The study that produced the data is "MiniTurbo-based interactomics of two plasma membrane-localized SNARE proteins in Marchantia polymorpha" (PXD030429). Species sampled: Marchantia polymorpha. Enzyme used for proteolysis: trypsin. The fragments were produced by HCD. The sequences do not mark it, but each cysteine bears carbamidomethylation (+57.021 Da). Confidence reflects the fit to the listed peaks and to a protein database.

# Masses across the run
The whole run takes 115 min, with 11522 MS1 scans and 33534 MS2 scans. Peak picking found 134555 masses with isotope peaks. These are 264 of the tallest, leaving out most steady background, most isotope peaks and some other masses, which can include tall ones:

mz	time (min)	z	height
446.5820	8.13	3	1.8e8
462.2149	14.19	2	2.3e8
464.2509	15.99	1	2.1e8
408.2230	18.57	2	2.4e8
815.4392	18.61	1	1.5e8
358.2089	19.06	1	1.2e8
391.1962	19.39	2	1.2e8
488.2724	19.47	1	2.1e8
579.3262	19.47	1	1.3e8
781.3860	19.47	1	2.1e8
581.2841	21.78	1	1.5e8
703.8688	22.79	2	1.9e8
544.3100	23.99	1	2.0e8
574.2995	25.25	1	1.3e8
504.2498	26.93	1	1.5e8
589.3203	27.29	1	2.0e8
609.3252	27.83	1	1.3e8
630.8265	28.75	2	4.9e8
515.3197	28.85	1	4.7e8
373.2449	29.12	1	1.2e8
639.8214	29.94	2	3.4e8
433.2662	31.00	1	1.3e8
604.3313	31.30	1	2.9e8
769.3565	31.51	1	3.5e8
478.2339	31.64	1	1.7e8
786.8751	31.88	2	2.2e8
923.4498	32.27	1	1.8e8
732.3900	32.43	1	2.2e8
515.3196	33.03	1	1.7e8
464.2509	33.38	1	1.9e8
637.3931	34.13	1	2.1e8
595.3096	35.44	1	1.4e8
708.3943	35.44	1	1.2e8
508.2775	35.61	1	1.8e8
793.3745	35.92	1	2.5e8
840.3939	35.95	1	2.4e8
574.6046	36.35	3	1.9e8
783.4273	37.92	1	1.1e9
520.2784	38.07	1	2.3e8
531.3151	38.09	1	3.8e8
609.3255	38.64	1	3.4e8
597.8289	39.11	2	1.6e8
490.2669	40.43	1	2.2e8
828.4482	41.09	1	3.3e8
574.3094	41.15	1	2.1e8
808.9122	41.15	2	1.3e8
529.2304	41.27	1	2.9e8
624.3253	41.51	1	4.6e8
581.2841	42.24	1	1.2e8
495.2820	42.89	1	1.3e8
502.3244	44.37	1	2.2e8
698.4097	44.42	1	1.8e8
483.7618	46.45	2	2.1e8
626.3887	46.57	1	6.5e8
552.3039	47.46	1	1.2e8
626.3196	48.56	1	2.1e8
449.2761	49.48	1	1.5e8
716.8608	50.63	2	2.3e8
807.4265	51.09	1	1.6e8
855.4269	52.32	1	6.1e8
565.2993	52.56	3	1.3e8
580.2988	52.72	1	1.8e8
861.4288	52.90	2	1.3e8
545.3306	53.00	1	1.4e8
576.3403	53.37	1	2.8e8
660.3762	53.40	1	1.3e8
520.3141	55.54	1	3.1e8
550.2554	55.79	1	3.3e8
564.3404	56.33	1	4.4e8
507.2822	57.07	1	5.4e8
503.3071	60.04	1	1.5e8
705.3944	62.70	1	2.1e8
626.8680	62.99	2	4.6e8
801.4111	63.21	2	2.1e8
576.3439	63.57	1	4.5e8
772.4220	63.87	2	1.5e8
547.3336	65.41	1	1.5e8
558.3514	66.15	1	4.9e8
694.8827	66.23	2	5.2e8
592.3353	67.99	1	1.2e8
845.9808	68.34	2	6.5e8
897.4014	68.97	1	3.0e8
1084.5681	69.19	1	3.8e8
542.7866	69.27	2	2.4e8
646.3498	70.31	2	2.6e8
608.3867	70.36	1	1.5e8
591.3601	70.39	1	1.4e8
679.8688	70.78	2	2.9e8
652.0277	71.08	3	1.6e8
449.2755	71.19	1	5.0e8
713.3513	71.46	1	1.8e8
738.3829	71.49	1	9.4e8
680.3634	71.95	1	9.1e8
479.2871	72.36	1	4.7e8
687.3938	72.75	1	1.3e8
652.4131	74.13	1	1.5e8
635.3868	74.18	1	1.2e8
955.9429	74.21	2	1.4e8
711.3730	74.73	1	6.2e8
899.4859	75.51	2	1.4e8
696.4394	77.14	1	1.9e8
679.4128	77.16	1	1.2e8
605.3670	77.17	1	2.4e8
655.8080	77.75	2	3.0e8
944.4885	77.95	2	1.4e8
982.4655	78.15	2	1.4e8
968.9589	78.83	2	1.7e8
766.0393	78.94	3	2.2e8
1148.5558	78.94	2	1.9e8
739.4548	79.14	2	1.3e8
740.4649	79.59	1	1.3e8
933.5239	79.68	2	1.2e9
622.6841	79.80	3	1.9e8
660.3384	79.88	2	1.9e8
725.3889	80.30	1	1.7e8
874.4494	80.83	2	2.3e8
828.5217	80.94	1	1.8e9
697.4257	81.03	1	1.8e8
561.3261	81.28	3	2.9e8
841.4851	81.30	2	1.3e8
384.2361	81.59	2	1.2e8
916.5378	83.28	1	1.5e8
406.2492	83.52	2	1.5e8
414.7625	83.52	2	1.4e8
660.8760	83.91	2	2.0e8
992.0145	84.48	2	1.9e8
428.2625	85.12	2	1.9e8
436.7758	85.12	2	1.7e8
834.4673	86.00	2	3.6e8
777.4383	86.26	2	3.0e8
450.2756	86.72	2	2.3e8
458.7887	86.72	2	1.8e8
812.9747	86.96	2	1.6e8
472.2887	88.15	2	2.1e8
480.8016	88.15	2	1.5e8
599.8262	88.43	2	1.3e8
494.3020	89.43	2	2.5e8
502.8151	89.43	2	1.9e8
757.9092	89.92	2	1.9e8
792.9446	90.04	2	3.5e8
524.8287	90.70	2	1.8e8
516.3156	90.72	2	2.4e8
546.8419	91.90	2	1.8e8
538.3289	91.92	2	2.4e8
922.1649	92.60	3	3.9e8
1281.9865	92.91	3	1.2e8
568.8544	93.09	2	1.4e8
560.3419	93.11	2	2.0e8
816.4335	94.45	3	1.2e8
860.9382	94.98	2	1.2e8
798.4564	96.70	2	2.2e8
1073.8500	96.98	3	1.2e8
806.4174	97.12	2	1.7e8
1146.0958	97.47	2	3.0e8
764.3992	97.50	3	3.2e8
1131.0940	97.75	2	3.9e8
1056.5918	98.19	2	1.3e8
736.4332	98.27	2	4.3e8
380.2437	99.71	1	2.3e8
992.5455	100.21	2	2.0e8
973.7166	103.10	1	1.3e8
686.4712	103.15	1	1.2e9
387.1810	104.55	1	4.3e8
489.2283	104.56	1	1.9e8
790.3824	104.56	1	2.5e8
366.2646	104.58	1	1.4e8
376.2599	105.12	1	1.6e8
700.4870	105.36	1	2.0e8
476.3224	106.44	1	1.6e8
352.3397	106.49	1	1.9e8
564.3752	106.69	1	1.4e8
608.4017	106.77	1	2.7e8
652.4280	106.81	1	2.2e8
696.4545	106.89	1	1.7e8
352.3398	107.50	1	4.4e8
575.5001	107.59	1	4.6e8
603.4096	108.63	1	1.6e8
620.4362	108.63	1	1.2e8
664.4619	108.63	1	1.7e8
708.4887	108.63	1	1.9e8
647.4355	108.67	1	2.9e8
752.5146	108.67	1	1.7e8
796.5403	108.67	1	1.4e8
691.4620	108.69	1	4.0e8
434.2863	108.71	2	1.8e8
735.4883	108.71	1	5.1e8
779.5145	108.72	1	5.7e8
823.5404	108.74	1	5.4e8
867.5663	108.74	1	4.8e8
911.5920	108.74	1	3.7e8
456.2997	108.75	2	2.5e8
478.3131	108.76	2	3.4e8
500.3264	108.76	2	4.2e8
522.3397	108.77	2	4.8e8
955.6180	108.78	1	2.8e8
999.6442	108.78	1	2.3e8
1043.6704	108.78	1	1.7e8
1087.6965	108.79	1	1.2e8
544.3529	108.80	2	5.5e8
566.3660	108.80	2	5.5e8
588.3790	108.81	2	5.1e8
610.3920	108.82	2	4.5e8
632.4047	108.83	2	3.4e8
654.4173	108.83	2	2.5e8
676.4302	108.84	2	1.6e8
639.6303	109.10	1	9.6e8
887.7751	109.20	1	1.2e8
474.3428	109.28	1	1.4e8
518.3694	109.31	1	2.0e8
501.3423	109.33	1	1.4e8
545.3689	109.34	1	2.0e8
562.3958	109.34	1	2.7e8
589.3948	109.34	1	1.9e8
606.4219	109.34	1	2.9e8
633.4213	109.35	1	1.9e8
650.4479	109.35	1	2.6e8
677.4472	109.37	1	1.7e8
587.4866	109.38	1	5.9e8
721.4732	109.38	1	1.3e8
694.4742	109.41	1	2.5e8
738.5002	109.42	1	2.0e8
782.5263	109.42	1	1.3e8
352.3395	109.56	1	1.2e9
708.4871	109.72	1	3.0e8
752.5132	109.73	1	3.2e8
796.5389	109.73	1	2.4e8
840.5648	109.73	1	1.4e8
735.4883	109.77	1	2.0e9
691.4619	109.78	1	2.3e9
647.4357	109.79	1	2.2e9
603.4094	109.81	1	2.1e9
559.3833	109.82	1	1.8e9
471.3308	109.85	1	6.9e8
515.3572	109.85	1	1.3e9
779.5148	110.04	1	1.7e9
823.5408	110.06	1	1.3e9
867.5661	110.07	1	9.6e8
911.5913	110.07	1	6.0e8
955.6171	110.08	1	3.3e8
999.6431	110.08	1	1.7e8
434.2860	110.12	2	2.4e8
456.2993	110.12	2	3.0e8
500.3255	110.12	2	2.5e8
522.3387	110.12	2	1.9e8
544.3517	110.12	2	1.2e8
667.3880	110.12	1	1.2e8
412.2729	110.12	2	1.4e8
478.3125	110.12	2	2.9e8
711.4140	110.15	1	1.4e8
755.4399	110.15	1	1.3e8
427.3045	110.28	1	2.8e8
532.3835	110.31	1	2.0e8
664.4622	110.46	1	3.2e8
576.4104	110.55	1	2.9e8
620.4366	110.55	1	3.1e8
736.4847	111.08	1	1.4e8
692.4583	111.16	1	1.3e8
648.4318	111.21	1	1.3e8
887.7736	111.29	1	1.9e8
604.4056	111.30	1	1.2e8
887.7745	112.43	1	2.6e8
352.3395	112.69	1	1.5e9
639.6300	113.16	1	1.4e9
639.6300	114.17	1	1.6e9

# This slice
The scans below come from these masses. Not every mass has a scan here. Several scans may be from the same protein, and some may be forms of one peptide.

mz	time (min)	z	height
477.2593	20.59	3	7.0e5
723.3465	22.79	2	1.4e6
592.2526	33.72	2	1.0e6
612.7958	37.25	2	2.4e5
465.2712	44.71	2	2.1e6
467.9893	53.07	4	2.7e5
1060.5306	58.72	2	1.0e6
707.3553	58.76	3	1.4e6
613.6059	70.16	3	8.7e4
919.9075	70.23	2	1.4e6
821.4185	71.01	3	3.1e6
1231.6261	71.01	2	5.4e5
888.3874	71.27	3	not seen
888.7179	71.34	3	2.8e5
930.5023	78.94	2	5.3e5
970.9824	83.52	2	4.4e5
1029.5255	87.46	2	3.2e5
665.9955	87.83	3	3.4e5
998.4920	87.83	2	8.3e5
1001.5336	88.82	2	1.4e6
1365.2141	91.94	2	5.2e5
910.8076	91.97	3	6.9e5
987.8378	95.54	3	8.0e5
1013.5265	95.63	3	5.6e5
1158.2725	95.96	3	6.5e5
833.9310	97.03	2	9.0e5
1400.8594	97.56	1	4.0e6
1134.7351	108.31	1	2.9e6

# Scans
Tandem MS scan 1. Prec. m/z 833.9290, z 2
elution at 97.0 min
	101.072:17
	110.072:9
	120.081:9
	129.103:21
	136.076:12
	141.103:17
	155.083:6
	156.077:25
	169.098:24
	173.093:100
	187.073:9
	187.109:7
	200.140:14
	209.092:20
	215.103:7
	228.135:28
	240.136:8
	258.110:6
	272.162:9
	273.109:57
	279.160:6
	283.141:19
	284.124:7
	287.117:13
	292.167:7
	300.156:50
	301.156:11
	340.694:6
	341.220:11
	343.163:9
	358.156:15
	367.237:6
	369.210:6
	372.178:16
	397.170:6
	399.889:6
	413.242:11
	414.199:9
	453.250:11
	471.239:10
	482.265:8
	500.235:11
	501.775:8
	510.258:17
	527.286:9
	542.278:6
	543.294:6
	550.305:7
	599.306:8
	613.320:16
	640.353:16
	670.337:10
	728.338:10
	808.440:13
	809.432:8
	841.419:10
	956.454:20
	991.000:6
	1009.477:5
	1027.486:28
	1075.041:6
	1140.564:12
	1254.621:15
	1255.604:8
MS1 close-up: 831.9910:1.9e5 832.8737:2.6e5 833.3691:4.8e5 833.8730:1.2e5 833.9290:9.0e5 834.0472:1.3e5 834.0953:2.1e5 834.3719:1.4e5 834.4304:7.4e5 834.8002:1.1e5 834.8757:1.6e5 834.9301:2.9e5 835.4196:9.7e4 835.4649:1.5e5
Candidate: ADLLNLADLDAALAMH [99%]
From: non-specific serine/threonine protein kinase (AXG93_3444s1000, A0A176VZE2)
Annotation: 110.07 immonium H; 156.08 y1; 187.07 b2; 258.11 internal DAA; 272.16 a3; 287.12 y2; 300.16 b3; 341.22 internal LLN; 358.16 y3; 413.24 b4; 414.20 internal NLAD; 471.24 y4; 510.26 b5-NH3; 527.29 b5; 542.28 y5; 613.32 y6; 728.34 y7; 841.42 y8; 956.45 y9; 1009.48 y10-H2O; 1027.49 y10; 1140.56 y11; 1254.62 y12

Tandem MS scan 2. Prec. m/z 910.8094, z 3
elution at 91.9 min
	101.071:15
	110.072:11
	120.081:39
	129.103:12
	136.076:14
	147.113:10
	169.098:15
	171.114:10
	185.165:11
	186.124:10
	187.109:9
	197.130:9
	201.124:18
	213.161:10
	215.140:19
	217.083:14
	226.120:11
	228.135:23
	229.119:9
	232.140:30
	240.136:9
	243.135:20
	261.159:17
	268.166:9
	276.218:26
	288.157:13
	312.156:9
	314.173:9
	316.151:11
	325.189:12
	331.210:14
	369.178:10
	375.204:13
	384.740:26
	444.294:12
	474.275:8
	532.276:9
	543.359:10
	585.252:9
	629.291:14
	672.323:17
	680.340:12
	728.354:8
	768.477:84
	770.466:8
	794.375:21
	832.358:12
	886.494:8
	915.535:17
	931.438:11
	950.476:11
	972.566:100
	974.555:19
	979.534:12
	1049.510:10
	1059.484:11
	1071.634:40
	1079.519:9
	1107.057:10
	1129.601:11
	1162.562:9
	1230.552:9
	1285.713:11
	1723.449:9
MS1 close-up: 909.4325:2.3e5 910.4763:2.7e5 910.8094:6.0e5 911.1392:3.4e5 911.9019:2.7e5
Candidate: ELASNSTEVQGNITDVVGFPQVLVGR via the M+1 peak [99%]
From: LNS2/PITP domain-containing protein (AXG93_4139s1030, A0A176VPL7)
Annotation: 101.07 immonium Q; 120.08 immonium F; 185.17 internal VL-CO; 201.12 internal EV-CO; 213.16 internal VL; 215.14 a2; 217.08 internal TD; 226.12 internal PQ; 228.14 internal VQ; 229.12 internal EV; 232.14 y2; 243.14 b2; 314.17 b3; 316.15 internal TDV; 325.19 internal PQV; 331.21 y3; 384.74 y7²⁺; 444.29 y4; 543.36 y5; 585.25 b6-NH3; 768.48 y7; 832.36 b8; 915.54 y8; 931.44 b9; 972.57 y9; 1059.48 b10; 1071.63 y10; 1230.55 b12; 1285.71 y12

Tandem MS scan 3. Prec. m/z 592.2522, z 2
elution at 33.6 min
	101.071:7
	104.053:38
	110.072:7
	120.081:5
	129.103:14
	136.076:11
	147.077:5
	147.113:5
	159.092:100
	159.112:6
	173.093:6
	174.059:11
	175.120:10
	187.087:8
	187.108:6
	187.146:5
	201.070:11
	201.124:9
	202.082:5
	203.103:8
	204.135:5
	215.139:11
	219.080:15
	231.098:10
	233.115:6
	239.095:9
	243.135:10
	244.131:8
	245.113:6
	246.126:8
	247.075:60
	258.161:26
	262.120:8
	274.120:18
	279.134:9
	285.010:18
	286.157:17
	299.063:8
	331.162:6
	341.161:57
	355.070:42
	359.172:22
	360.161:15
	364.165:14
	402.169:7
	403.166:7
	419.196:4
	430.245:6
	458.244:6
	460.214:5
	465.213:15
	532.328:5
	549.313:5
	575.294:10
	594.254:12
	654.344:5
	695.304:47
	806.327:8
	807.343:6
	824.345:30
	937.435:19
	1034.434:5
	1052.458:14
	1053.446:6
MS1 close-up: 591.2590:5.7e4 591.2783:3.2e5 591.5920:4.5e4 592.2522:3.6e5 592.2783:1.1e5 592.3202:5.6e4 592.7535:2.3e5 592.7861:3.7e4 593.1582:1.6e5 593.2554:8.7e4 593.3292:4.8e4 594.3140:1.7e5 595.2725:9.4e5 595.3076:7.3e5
Candidate: MDIETETCGK [99%]
From: LNS2/PITP domain-containing protein (AXG93_4139s1030, A0A176VPL7)
Annotation: 104.05 immonium M; 129.10 y1-H2O; 147.11 y1; 187.11 y2-NH3; 204.14 y2; 219.08 a2; 247.08 b2; 360.16 b3; 364.17 y3; 460.21 y8-H2O²⁺; 465.21 y4; 594.25 y5; 695.30 y6; 824.35 y7; 937.44 y8; 1052.46 y9

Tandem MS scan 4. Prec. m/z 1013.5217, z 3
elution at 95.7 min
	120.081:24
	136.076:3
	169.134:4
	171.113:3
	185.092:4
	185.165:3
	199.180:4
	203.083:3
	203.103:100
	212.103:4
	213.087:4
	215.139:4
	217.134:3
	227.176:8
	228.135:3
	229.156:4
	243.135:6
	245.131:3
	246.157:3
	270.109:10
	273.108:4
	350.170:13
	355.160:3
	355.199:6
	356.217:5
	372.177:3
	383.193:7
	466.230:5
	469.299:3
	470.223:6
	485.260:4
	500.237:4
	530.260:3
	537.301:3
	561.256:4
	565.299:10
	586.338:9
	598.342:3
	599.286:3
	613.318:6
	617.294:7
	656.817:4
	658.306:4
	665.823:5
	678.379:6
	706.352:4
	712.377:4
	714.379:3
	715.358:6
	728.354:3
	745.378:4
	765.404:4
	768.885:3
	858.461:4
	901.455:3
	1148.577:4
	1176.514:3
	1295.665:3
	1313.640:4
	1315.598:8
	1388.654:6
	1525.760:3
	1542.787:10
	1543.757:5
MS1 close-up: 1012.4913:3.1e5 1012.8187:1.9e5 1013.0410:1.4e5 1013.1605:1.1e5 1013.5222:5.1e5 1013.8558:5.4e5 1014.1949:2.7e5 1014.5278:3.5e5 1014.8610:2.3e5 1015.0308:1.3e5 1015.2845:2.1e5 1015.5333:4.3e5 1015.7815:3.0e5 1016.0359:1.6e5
Candidate: QFLENIRQDGEVLPDGPVVISPDGLFPS [60%]; else none of these [40%]
From: LNS2/PITP domain-containing protein (AXG93_4139s1030, A0A176VPL7), if the peptide is right
Annotation: 120.08 immonium F; 171.11 internal GL; 185.09 y2-H2O; 203.10 y2; 213.09 internal PD; 215.14 internal LE-CO; 228.14 internal NI; 243.14 internal LE; 270.11 internal PDG; 350.17 y3; 383.19 internal LPDG; 466.23 internal PDGPV; 530.26 internal PDGLF; 565.30 internal PDGPVV; 617.29 y6-H2O; 656.82 b11-H2O²⁺; 665.82 b11²⁺; 706.35 b12-H2O²⁺; 715.36 b12²⁺; 728.35 b6-NH3; 1525.76 b13-NH3; 1542.79 b13

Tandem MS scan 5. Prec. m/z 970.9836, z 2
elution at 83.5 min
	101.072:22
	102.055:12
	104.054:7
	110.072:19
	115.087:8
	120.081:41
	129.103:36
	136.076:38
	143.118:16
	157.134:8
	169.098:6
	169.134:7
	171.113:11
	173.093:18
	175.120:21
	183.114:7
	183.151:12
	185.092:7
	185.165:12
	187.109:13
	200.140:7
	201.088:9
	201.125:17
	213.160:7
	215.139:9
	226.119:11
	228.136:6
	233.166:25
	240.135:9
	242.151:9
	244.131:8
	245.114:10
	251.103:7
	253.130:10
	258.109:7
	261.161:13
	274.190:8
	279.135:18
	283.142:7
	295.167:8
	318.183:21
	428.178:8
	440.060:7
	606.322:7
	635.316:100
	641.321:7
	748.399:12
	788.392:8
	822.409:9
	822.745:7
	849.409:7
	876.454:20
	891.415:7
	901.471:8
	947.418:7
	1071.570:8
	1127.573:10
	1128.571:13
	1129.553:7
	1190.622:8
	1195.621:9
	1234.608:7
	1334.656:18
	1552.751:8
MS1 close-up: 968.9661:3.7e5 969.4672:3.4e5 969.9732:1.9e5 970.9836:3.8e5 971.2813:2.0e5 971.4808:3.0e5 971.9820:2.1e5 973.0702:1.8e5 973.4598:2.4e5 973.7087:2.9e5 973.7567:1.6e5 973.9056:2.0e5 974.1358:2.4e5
Candidate: FIGASMGSSNLQIPSFER [99%]
From: non-specific serine/threonine protein kinase (AXG93_3444s1000, A0A176VZE2)
Annotation: 101.07 immonium Q; 102.06 immonium E; 104.05 immonium M; 120.08 immonium F; 175.12 y1; 233.17 a2; 242.15 internal IGA; 261.16 b2; 318.18 b3; 635.32 y5; 748.40 y6; 876.45 y7; 1190.62 y10; 1552.75 y14

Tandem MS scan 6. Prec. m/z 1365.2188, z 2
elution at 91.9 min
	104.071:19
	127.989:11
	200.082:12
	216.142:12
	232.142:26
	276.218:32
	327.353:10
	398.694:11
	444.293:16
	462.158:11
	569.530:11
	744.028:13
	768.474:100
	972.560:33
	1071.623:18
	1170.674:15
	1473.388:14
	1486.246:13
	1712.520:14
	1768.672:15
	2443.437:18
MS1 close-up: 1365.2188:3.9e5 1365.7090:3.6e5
Candidate: ELASNSTEVQGNITDVVGFPQVLVGR [60%]; else none of these [40%]
From: LNS2/PITP domain-containing protein (AXG93_4139s1030, A0A176VPL7), if the peptide is right
Annotation: 232.14 y2; 444.29 y4; 768.47 y7; 972.56 y9; 1071.62 y10

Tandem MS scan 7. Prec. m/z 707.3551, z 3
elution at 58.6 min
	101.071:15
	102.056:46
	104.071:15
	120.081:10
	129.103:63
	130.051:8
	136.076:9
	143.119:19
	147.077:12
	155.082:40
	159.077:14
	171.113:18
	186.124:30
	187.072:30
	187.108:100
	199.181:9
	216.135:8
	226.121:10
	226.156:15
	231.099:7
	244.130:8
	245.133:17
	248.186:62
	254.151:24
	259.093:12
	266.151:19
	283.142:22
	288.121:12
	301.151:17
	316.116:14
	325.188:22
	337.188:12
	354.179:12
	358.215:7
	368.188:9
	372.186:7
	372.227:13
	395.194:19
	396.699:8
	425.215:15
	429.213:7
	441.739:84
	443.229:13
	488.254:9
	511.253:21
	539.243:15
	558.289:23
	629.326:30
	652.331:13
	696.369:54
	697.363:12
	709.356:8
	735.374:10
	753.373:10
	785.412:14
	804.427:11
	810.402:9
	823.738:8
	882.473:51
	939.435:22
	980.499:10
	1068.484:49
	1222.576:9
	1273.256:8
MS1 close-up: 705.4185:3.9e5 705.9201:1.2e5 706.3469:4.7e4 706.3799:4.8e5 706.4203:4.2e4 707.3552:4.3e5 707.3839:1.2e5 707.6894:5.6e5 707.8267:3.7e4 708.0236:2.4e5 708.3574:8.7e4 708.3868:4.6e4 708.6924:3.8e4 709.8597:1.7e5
Candidate: VAPPAEGSITGEEPGVAADGKPA [90%]
From: LNS2/PITP domain-containing protein (AXG93_4139s1030, A0A176VPL7)
Annotation: 102.06 immonium E; 143.12 a2; 171.11 b2; 187.11 y2; 244.13 y5²⁺; 254.15 internal PGV; 266.15 internal APP; 288.12 internal TGE; 301.15 internal DGK; 316.12 internal GEE; 325.19 internal PGVA; 337.19 internal APPA; 372.23 y4; 395.19 internal PPAE; 441.74 y10²⁺; 511.25 internal PGVAAD; 558.29 y6; 629.33 y7; 697.36 y15-H2O²⁺; 709.36 b8; 785.41 y9; 804.43 b9-H2O; 882.47 y10; 980.50 b11

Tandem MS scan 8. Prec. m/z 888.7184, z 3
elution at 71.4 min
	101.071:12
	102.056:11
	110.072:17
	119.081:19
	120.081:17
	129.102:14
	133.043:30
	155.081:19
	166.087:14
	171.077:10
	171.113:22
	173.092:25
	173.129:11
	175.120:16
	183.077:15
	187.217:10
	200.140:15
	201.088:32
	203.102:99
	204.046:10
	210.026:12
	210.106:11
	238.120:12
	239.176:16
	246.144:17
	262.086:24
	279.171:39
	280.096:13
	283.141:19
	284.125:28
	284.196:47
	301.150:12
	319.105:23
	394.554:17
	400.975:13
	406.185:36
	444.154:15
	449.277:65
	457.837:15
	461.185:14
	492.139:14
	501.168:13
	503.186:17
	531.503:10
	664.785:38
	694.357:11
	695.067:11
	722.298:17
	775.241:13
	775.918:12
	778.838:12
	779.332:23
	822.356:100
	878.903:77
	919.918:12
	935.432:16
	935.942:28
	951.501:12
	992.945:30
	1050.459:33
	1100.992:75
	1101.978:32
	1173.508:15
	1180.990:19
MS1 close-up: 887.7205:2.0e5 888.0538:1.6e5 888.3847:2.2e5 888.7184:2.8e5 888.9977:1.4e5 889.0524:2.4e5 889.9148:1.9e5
Candidate: EATCTDDLLSLDSENRSYADACR via the M+2 peak [99%]
From: LNS2/PITP domain-containing protein (AXG93_4139s1030, A0A176VPL7)
Annotation: 102.06 a1; 133.04 immonium C(cam); 173.09 a2; 175.12 y1; 183.08 b2-H2O; 201.09 b2; 262.09 internal TC; 284.13 b3-H2O; 406.19 y3; 444.15 b4-H2O; 492.14 internal CTDD; 664.79 y11²⁺; 722.30 y12²⁺; 775.24 b7-H2O; 778.84 y13²⁺; 822.36 y14²⁺; 878.90 y15²⁺; 935.43 y16²⁺; 935.94 y16²⁺ isotope; 992.95 y17²⁺; 1050.46 y18²⁺; 1100.99 y19²⁺; 1180.99 y20²⁺

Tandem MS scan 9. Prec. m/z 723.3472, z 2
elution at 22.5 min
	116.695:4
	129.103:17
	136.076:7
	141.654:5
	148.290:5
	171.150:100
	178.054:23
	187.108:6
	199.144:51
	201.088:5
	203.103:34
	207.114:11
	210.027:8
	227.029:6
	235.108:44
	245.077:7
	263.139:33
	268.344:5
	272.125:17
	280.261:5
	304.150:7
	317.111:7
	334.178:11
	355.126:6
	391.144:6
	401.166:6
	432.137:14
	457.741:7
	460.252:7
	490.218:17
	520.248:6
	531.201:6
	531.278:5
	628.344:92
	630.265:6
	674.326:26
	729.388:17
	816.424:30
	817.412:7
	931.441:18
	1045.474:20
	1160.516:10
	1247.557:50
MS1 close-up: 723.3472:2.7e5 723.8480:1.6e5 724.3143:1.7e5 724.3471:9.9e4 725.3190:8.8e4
Candidate: VVSDNDSTPARTPS [99%]
From: LNS2/PITP domain-containing protein (AXG93_4139s1030, A0A176VPL7)
Annotation: 171.15 a2; 187.11 internal VS; 199.14 b2; 203.10 y2; 304.15 y3; 317.11 internal SDN; 401.17 internal DSTP; 432.14 internal SDND; 460.25 y4; 628.34 y6; 630.27 b6; 729.39 y7; 816.42 y8; 931.44 y9; 1045.47 y10; 1160.52 y11; 1247.56 y12

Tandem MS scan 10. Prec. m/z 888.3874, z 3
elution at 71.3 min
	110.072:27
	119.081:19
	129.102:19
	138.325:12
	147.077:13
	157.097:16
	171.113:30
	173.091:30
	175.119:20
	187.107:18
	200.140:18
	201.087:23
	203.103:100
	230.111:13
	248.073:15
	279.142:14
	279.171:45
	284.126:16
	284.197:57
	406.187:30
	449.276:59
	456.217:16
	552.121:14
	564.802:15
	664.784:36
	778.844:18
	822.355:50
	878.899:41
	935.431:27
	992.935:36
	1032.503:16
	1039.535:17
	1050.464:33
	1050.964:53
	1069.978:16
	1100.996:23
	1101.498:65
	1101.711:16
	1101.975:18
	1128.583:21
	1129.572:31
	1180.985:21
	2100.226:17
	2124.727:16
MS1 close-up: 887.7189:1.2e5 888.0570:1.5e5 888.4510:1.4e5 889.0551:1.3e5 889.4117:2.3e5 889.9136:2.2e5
Candidate: EATCTDDLLSLDSENRSYADACR via the M+1 peak [99%]
From: LNS2/PITP domain-containing protein (AXG93_4139s1030, A0A176VPL7)
Annotation: 173.09 a2; 175.12 y1; 201.09 b2; 284.13 b3-H2O; 406.19 y3; 664.78 y11²⁺; 778.84 y13²⁺; 822.36 y14²⁺; 878.90 y15²⁺; 935.43 y16²⁺; 992.94 y17²⁺; 1050.46 y18²⁺; 1050.96 y18²⁺ isotope; 1101.00 y19²⁺; 1101.50 y19²⁺ isotope; 1180.99 y20²⁺

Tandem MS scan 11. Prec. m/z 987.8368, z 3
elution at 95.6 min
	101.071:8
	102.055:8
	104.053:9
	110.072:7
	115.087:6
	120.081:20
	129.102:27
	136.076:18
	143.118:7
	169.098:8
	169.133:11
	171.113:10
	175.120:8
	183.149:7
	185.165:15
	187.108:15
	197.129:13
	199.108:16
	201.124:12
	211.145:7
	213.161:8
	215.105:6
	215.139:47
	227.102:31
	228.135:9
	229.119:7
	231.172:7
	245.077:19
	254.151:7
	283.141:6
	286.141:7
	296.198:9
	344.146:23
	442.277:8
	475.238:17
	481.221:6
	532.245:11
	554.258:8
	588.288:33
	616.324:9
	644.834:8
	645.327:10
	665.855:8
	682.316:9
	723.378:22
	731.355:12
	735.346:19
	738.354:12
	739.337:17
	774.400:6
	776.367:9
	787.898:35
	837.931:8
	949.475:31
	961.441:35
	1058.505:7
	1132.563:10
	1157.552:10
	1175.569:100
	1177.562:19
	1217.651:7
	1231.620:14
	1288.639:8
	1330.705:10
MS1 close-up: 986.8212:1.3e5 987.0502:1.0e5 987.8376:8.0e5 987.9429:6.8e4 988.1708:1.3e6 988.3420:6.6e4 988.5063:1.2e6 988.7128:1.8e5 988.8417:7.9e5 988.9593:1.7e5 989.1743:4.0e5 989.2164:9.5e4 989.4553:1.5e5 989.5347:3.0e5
Candidate: ITGMELMKLDVVDEVIPEPLGGAHSDPV [99%]
From: acetyl-CoA carboxytransferase (AXG93_223s1210, A0A176W7B8)
Annotation: 102.06 immonium E; 104.05 immonium M; 110.07 immonium H; 143.12 internal LG-CO; 171.11 internal LG; 183.15 internal IP-CO; 185.17 internal VI-CO; 187.11 internal DV-CO; 197.13 b2-H2O; 199.11 internal PE-CO; 201.12 internal LD-CO; 211.15 internal IP; 213.16 internal VI; 215.11 internal DV; 215.14 b2; 227.10 internal PE; 228.14 internal LGG; 229.12 internal LD; 245.08 internal DE; 254.15 b3-H2O; 344.15 internal VDE; 475.24 y10²⁺; 532.25 b5; 554.26 y5; 588.29 y12²⁺; 616.32 b11²⁺; 644.83 y13²⁺; 645.33 b6; 665.86 b12²⁺; 682.32 y7; 723.38 b13²⁺; 739.34 y8; 776.37 b7; 787.90 b14²⁺; 949.48 y10; 1132.56 b10; 1157.55 y12-H2O; 1175.57 y12; 1288.64 y13; 1330.71 b12

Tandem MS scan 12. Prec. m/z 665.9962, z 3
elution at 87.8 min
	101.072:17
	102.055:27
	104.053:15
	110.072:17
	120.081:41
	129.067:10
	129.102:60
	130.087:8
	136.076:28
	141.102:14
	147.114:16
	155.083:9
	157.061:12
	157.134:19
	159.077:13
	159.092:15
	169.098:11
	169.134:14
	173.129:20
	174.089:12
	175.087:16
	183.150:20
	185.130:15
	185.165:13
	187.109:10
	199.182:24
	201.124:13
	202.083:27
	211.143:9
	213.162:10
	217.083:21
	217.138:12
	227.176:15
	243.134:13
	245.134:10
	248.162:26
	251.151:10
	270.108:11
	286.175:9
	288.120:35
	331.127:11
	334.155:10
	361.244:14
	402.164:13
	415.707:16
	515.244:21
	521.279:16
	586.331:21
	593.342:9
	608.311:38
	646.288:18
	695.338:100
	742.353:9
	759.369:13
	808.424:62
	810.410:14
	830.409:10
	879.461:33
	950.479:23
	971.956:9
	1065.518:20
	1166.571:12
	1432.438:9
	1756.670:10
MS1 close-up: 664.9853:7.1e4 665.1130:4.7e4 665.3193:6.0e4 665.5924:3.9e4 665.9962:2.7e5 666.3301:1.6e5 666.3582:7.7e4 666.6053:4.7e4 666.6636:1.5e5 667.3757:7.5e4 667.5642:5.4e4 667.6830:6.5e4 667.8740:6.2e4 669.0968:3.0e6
Candidate: NSEALMLATDAAISSCLTK [99%]
From: LNS2/PITP domain-containing protein (AXG93_4139s1030, A0A176VPL7)
Annotation: 102.06 immonium E; 104.05 immonium M; 129.10 y1-H2O; 130.09 y1-NH3; 147.11 y1; 157.13 internal AL-CO; 173.13 internal IS-CO; 174.09 a2; 185.13 internal AL; 201.12 internal IS; 202.08 b2; 217.08 internal SE; 217.14 internal LM-CO; 245.13 internal LM; 248.16 y2; 270.11 internal SEA-H2O; 286.18 internal LAT; 288.12 internal SEA; 331.13 b3; 361.24 y3; 402.16 b4; 515.24 b5; 521.28 y4; 608.31 y5; 646.29 b6; 695.34 y6; 742.35 b7-NH3; 759.37 b7; 808.42 y7; 830.41 b8; 879.46 y8; 950.48 y9; 1065.52 y10; 1166.57 y11

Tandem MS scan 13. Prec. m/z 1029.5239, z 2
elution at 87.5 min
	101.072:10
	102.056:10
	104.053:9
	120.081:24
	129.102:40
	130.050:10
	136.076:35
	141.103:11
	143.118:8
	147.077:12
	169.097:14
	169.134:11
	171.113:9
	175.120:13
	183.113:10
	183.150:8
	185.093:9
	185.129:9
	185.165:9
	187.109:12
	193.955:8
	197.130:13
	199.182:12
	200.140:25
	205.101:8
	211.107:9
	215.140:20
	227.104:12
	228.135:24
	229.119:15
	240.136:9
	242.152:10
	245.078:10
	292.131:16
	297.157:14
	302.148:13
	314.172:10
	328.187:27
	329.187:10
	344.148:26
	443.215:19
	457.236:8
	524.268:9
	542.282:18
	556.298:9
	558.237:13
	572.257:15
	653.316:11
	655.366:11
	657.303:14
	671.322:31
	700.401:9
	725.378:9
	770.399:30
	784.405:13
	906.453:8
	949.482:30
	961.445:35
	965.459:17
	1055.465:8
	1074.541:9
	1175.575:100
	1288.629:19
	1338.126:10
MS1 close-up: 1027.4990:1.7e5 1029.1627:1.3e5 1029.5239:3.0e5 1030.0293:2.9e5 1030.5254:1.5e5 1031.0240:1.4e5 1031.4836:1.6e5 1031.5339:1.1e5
Relative to scan 11, this peptide measures about 903.46 Da lighter. Recurring here: scan 11's y10, y12 and y13.
Candidate: LDVVDEVIPEPLGGAHSDPV [90%]
From: acetyl-CoA carboxytransferase (AXG93_223s1210, A0A176W7B8)
Annotation: 102.06 immonium E; 197.13 y2-H2O; 211.11 b2-H2O; 215.14 y2; 228.14 internal LGG; 229.12 b2; 314.17 internal DVV; 328.19 b3; 344.15 internal VDE; 443.22 internal VVDE; 524.27 b5-H2O; 542.28 b5; 653.32 b6-H2O; 671.32 b6; 770.40 b7; 906.45 y18-H2O²⁺; 949.48 y10; 1175.58 y12; 1288.63 y13

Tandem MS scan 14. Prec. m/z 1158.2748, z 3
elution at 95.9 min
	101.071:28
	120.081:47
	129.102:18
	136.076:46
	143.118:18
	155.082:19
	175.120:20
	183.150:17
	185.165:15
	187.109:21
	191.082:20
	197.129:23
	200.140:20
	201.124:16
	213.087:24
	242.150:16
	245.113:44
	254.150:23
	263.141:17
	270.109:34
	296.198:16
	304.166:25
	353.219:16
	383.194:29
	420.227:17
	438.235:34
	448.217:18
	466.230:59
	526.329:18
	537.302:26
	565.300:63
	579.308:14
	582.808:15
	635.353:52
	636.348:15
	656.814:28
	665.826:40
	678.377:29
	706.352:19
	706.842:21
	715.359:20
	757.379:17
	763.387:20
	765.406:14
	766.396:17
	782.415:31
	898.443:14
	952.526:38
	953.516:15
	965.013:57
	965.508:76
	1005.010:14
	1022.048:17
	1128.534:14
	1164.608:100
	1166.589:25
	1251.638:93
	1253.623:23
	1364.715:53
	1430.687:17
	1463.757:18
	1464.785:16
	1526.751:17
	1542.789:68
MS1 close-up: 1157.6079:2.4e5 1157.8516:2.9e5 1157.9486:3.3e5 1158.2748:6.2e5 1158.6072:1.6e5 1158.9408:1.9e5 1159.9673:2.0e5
Candidate: QFLENIRQDGEVLPDGPVVISPDGLFPSLYR via the M+2 peak [90%]
From: LNS2/PITP domain-containing protein (AXG93_4139s1030, A0A176VPL7)
Annotation: 101.07 a1; 120.08 immonium F; 136.08 immonium Y; 155.08 internal GP; 175.12 y1; 197.13 internal PV; 201.12 internal IS; 213.09 internal PD; 254.15 internal GPV; 270.11 internal PDG; 296.20 internal PVV; 353.22 internal GPVV; 383.19 internal LPDG; 466.23 internal PDGPV; 565.30 internal PDGPVV; 582.81 y10²⁺; 635.35 y5; 656.81 b11-H2O²⁺; 665.83 b11²⁺; 706.35 b12-H2O²⁺; 706.84 b12-NH3²⁺; 715.36 b12²⁺; 763.39 b13-NH3²⁺; 782.42 y6; 952.53 y8; 965.01 y18²⁺; 965.51 y18²⁺ isotope; 1164.61 y10; 1251.64 y11; 1364.72 y12; 1542.79 b13

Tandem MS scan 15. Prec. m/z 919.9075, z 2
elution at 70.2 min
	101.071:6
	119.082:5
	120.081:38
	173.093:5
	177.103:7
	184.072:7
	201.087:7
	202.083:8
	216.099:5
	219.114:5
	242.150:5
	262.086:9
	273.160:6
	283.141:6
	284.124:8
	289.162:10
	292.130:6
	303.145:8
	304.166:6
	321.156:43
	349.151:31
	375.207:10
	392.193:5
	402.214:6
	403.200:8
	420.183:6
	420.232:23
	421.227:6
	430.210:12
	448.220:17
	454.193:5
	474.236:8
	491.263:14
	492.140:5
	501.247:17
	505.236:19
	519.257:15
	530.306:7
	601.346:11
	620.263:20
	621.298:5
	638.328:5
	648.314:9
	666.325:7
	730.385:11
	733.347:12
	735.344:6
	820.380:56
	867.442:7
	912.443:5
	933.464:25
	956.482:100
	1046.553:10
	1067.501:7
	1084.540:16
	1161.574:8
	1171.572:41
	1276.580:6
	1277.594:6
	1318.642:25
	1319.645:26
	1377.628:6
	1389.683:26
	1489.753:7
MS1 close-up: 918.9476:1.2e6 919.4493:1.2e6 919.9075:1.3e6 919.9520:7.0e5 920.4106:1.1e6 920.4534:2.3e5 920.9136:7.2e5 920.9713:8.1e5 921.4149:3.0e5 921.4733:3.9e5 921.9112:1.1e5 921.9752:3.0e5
Candidate: EATCTDDLLSLDSENR [99%]
From: LNS2/PITP domain-containing protein (AXG93_4139s1030, A0A176VPL7)
Annotation: 173.09 a2; 201.09 b2; 284.12 b3-H2O; 289.16 y2; 492.14 internal CTDD; 505.24 y4; 620.26 y5; 733.35 y6; 820.38 y7; 933.46 y8; 1046.55 y9; 1161.57 y10

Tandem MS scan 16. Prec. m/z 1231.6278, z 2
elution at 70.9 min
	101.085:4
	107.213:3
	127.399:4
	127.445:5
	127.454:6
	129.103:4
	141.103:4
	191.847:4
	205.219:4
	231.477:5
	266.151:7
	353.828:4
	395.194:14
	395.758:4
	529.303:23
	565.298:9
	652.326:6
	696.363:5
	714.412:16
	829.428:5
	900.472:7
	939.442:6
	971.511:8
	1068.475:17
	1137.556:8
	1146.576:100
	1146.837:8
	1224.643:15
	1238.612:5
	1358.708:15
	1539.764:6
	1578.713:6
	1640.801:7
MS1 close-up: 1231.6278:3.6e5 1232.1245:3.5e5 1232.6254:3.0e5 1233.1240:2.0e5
Against scan 7, the neutral mass is about 342.20 Da heavier. Shifted by that mass: that scan's y2 to 529.30 (y6 here), y4 to 714.41 (y8 here), y6 to 900.47 (y10 here), y7 to 971.51 (y11 here).
Candidate: VAPPAEGSITGEEPGVAADGKPAAGTL [90%]
From: LNS2/PITP domain-containing protein (AXG93_4139s1030, A0A176VPL7)
Annotation: 266.15 internal APP; 395.19 internal PPAE; 529.30 y6; 565.30 b6; 714.41 y8; 829.43 y9; 900.47 y10; 971.51 y11; 1137.56 y25-H2O²⁺; 1146.58 y25²⁺; 1224.64 y14; 1238.61 b13; 1539.76 y17; 1640.80 y18

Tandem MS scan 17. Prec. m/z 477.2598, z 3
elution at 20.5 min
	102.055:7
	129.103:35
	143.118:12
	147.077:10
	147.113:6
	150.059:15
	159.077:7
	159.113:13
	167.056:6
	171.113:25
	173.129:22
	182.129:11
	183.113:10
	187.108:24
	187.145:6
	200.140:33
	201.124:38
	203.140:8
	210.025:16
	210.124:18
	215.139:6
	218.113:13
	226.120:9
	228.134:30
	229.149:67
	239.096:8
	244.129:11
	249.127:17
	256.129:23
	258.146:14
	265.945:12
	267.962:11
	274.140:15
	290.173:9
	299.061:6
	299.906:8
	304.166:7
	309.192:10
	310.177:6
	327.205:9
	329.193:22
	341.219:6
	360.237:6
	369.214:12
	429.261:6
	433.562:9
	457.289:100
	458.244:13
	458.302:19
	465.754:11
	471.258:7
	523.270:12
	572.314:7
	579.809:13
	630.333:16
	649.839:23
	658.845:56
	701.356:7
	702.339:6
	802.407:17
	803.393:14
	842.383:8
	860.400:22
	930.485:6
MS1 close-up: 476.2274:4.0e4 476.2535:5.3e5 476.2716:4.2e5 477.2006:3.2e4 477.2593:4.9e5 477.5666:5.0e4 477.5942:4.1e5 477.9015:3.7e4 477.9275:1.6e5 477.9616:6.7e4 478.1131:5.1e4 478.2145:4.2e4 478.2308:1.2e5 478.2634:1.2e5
Candidate: IGTLDKTEDPGRK [99%]
From: LNS2/PITP domain-containing protein (AXG93_4139s1030, A0A176VPL7)
Annotation: 102.06 immonium E; 129.10 y1-H2O; 143.12 a2; 147.11 y1; 171.11 b2; 229.15 y4²⁺; 360.24 y3; 457.29 y4; 465.75 y8²⁺; 471.26 precursor-H2O³⁺; 523.27 y9²⁺; 572.31 y5; 579.81 y10²⁺; 630.33 y11²⁺; 649.84 y12-H2O²⁺; 658.85 y12²⁺; 701.36 y6; 802.41 y7

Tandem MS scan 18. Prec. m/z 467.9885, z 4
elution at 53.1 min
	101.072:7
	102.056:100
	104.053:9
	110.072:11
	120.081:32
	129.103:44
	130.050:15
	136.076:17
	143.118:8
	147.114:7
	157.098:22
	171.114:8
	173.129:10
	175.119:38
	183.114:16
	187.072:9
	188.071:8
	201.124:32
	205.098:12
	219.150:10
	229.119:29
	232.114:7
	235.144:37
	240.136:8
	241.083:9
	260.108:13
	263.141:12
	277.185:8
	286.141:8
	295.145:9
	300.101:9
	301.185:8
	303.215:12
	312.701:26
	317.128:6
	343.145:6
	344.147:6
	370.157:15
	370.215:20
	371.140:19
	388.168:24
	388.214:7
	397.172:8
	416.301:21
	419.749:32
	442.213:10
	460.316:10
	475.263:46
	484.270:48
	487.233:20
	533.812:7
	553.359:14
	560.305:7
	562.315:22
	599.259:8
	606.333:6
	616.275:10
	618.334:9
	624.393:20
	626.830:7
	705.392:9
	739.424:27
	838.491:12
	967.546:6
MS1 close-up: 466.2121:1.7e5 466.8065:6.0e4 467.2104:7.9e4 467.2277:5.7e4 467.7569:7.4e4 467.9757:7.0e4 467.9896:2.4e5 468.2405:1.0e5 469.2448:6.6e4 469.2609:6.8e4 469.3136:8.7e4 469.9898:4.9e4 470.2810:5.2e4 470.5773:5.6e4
Candidate: QMGAVEEGVEVDAHIKR via the M+1 peak [99%]
From: acetyl-CoA carboxytransferase (AXG93_223s1210, A0A176W7B8)
Annotation: 101.07 a1; 102.06 immonium E; 104.05 immonium M; 110.07 immonium H; 129.10 internal GV-CO; 143.12 internal AV-CO; 157.10 internal GV; 171.11 internal AV; 175.12 y1; 187.07 internal EG; 201.12 internal VE-CO; 229.12 internal VE; 232.11 a2; 260.11 b2; 277.19 y4²⁺; 286.14 internal EGV; 300.10 b3-NH3; 303.22 y2; 312.70 y5²⁺; 317.13 b3; 344.15 internal EVD; 370.16 b4-H2O; 370.22 y6²⁺; 371.14 b4-NH3; 388.17 b4; 416.30 y3; 419.75 y7²⁺; 475.26 y8-H2O²⁺; 484.27 y8²⁺; 487.23 b5; 553.36 y4; 562.32 y10²⁺; 616.28 b6; 624.39 y5; 626.83 y11²⁺; 739.42 y6; 838.49 y7

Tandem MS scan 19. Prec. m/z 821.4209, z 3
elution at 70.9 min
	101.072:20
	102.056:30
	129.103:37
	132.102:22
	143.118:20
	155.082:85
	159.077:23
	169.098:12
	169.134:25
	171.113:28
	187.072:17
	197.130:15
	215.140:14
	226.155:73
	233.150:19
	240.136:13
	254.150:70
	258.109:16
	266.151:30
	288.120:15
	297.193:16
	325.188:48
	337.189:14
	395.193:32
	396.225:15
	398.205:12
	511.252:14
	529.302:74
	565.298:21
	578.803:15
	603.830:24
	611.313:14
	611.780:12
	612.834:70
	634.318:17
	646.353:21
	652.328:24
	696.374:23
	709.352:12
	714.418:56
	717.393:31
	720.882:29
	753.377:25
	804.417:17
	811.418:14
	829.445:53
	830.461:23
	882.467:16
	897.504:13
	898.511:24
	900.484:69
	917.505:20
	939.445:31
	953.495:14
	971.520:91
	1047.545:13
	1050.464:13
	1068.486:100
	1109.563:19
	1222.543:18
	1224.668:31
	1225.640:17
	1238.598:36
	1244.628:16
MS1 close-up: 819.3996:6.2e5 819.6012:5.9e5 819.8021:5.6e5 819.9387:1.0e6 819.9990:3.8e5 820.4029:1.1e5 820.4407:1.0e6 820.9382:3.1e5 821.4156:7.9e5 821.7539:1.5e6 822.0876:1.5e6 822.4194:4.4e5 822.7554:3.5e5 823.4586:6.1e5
The same neutral mass as scan 16, in a different charge state and at about the same time. Shared peaks include scan 16's b6, b13, y6, y8, y9, y10, y11 and y14.
Candidate: VAPPAEGSITGEEPGVAADGKPAAGTL [90%]
From: LNS2/PITP domain-containing protein (AXG93_4139s1030, A0A176VPL7)
Annotation: 102.06 immonium E; 132.10 y1; 143.12 a2; 171.11 b2; 215.14 y2-H2O; 233.15 y2; 240.14 internal PAA; 254.15 internal PGV; 258.11 internal AEG; 266.15 internal APP; 288.12 internal TGE; 297.19 internal KPA; 325.19 internal PGVA; 337.19 internal APPA; 395.19 internal PPAE; 396.23 internal PGVAA; 398.21 internal DGKP; 511.25 internal PGVAAD; 529.30 y6; 565.30 b6; 603.83 y14-H2O²⁺; 612.83 y14²⁺; 709.35 b8; 714.42 y8; 804.42 b9-H2O; 829.45 y9; 882.47 y10-H2O; 900.48 y10; 971.52 y11; 1109.56 b12; 1224.67 y14; 1238.60 b13

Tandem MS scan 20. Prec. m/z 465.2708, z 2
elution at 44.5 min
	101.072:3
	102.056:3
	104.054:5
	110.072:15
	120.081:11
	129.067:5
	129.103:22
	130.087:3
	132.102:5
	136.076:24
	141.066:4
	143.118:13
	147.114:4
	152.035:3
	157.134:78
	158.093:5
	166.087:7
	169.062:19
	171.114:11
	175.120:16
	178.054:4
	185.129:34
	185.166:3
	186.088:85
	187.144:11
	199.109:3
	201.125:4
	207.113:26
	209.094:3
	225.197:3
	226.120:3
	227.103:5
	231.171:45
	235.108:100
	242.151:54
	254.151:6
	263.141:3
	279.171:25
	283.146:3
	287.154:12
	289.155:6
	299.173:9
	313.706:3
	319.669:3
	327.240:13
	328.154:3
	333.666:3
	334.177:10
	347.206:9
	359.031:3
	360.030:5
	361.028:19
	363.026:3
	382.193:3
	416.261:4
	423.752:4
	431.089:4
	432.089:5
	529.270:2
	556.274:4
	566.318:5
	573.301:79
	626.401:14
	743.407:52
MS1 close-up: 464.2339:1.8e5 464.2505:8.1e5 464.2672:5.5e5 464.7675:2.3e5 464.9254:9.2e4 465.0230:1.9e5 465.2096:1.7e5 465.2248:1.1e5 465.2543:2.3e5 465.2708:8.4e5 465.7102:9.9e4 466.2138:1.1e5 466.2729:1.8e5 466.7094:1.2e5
Candidate: AIGLPETAR via the M+2 peak [95%]
From: LNS2/PITP domain-containing protein (AXG93_4139s1030, A0A176VPL7)
Annotation: 102.06 immonium E; 157.13 a2; 158.09 y1-NH3; 175.12 y1; 185.13 b2; 242.15 b3; 287.15 y5²⁺; 328.15 internal PET; 347.21 y3; 556.27 y5-NH3; 573.30 y5; 743.41 y7

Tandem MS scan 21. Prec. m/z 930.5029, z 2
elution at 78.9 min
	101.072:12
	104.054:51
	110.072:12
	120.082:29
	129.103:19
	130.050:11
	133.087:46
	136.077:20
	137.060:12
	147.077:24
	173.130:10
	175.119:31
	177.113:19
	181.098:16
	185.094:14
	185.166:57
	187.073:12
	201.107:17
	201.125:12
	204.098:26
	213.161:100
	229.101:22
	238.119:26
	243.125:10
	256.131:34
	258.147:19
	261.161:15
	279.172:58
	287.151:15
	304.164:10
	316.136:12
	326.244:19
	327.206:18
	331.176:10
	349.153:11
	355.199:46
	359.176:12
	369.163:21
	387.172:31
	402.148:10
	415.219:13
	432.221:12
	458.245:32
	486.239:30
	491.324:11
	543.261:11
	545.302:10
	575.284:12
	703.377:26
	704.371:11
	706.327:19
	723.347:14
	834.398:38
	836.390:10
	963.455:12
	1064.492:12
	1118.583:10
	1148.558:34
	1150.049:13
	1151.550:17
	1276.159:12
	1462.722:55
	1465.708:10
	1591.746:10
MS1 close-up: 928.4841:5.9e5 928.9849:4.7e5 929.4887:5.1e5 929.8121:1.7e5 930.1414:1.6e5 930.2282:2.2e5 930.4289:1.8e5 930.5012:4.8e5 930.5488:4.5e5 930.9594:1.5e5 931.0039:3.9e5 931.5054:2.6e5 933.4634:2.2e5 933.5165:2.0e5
Candidate: unidentified

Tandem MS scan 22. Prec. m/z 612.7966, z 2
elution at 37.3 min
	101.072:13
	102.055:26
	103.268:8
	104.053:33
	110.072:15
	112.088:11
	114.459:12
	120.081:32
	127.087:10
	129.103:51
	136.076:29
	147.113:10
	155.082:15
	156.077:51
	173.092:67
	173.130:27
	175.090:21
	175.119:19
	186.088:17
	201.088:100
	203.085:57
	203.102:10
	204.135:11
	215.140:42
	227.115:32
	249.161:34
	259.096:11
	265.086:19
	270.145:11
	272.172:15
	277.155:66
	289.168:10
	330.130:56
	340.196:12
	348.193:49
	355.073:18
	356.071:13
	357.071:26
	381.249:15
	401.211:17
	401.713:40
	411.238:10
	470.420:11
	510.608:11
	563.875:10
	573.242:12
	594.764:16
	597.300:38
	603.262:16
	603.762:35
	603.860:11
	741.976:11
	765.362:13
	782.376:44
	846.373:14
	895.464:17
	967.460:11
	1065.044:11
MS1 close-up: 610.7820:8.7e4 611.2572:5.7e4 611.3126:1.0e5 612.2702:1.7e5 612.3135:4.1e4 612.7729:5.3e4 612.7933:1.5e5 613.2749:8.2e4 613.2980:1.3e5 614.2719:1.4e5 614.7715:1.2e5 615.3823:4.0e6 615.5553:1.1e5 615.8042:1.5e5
Candidate: AEELGQGEAIAH [99%]
From: acetyl-CoA carboxytransferase (AXG93_223s1210, A0A176W7B8)
Annotation: 101.07 immonium Q; 102.06 immonium E; 110.07 immonium H; 156.08 y1; 173.09 a2; 201.09 b2; 227.12 y2; 330.13 b3; 340.20 y3; 411.24 y4; 597.30 y6; 765.36 y8-NH3; 782.38 y8; 895.46 y9

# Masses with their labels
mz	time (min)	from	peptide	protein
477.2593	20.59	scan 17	IGTLDKTEDPGRK	LNS2/PITP domain-containing protein (A0A176VPL7)
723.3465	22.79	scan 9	VVSDNDSTPARTPS	LNS2/PITP domain-containing protein (A0A176VPL7)
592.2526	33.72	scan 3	MDIETETCGK	LNS2/PITP domain-containing protein (A0A176VPL7)
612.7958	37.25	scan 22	AEELGQGEAIAH	acetyl-CoA carboxytransferase (A0A176W7B8)
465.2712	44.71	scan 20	AIGLPETAR via the M+2 peak	LNS2/PITP domain-containing protein (A0A176VPL7)
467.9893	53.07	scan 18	QMGAVEEGVEVDAHIKR via the M+1 peak	acetyl-CoA carboxytransferase (A0A176W7B8)
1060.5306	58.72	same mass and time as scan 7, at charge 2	VAPPAEGSITGEEPGVAADGKPA	LNS2/PITP domain-containing protein (A0A176VPL7)
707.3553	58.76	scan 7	VAPPAEGSITGEEPGVAADGKPA	LNS2/PITP domain-containing protein (A0A176VPL7)
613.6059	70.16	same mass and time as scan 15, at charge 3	EATCTDDLLSLDSENR	LNS2/PITP domain-containing protein (A0A176VPL7)
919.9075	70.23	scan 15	EATCTDDLLSLDSENR	LNS2/PITP domain-containing protein (A0A176VPL7)
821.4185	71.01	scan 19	VAPPAEGSITGEEPGVAADGKPAAGTL	LNS2/PITP domain-containing protein (A0A176VPL7)
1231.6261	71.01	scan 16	VAPPAEGSITGEEPGVAADGKPAAGTL	LNS2/PITP domain-containing protein (A0A176VPL7)
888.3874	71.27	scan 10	EATCTDDLLSLDSENRSYADACR via the M+1 peak	LNS2/PITP domain-containing protein (A0A176VPL7)
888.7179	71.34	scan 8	EATCTDDLLSLDSENRSYADACR via the M+2 peak	LNS2/PITP domain-containing protein (A0A176VPL7)
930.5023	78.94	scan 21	unknown	-
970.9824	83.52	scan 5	FIGASMGSSNLQIPSFER	non-specific serine/threonine protein kinase (A0A176VZE2)
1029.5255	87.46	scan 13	LDVVDEVIPEPLGGAHSDPV	acetyl-CoA carboxytransferase (A0A176W7B8)
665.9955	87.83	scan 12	NSEALMLATDAAISSCLTK	LNS2/PITP domain-containing protein (A0A176VPL7)
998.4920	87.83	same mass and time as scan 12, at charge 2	NSEALMLATDAAISSCLTK	LNS2/PITP domain-containing protein (A0A176VPL7)
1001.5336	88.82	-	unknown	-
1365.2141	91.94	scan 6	ELASNSTEVQGNITDVVGFPQVLVGR (uncertain)	LNS2/PITP domain-containing protein (A0A176VPL7), if the peptide is right
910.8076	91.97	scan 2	ELASNSTEVQGNITDVVGFPQVLVGR via the M+1 peak	LNS2/PITP domain-containing protein (A0A176VPL7)
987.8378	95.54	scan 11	ITGMELMKLDVVDEVIPEPLGGAHSDPV	acetyl-CoA carboxytransferase (A0A176W7B8)
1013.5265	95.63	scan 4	QFLENIRQDGEVLPDGPVVISPDGLFPS (uncertain)	LNS2/PITP domain-containing protein (A0A176VPL7), if the peptide is right
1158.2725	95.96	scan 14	QFLENIRQDGEVLPDGPVVISPDGLFPSLYR via the M+2 peak	LNS2/PITP domain-containing protein (A0A176VPL7)
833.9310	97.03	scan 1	ADLLNLADLDAALAMH	non-specific serine/threonine protein kinase (A0A176VZE2)
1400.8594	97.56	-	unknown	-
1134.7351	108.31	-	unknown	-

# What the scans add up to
- Scans 1 and 5: 2 peptides of non-specific serine/threonine protein kinase (AXG93_3444s1000, A0A176VZE2). These scans cover residues 251-266 and 358-375 of its 599 residues.
- Scans 2, 3, 7, 8, 9, 10, 12, 14, 15, 16, 17, 19 and 20: 11 peptides of LNS2/PITP domain-containing protein (AXG93_4139s1030, A0A176VPL7). These scans cover residues 177-235, 376-388, 463-471, 490-503, 588-614, 648-666 and 791-821 of its 1371 residues. Scans 4 and 6 may belong here too.
- Scans 11, 13, 18 and 22: 4 peptides of acetyl-CoA carboxytransferase (AXG93_223s1210, A0A176W7B8). These scans cover residues 380-391, 461-488 and 523-539 of its 587 residues.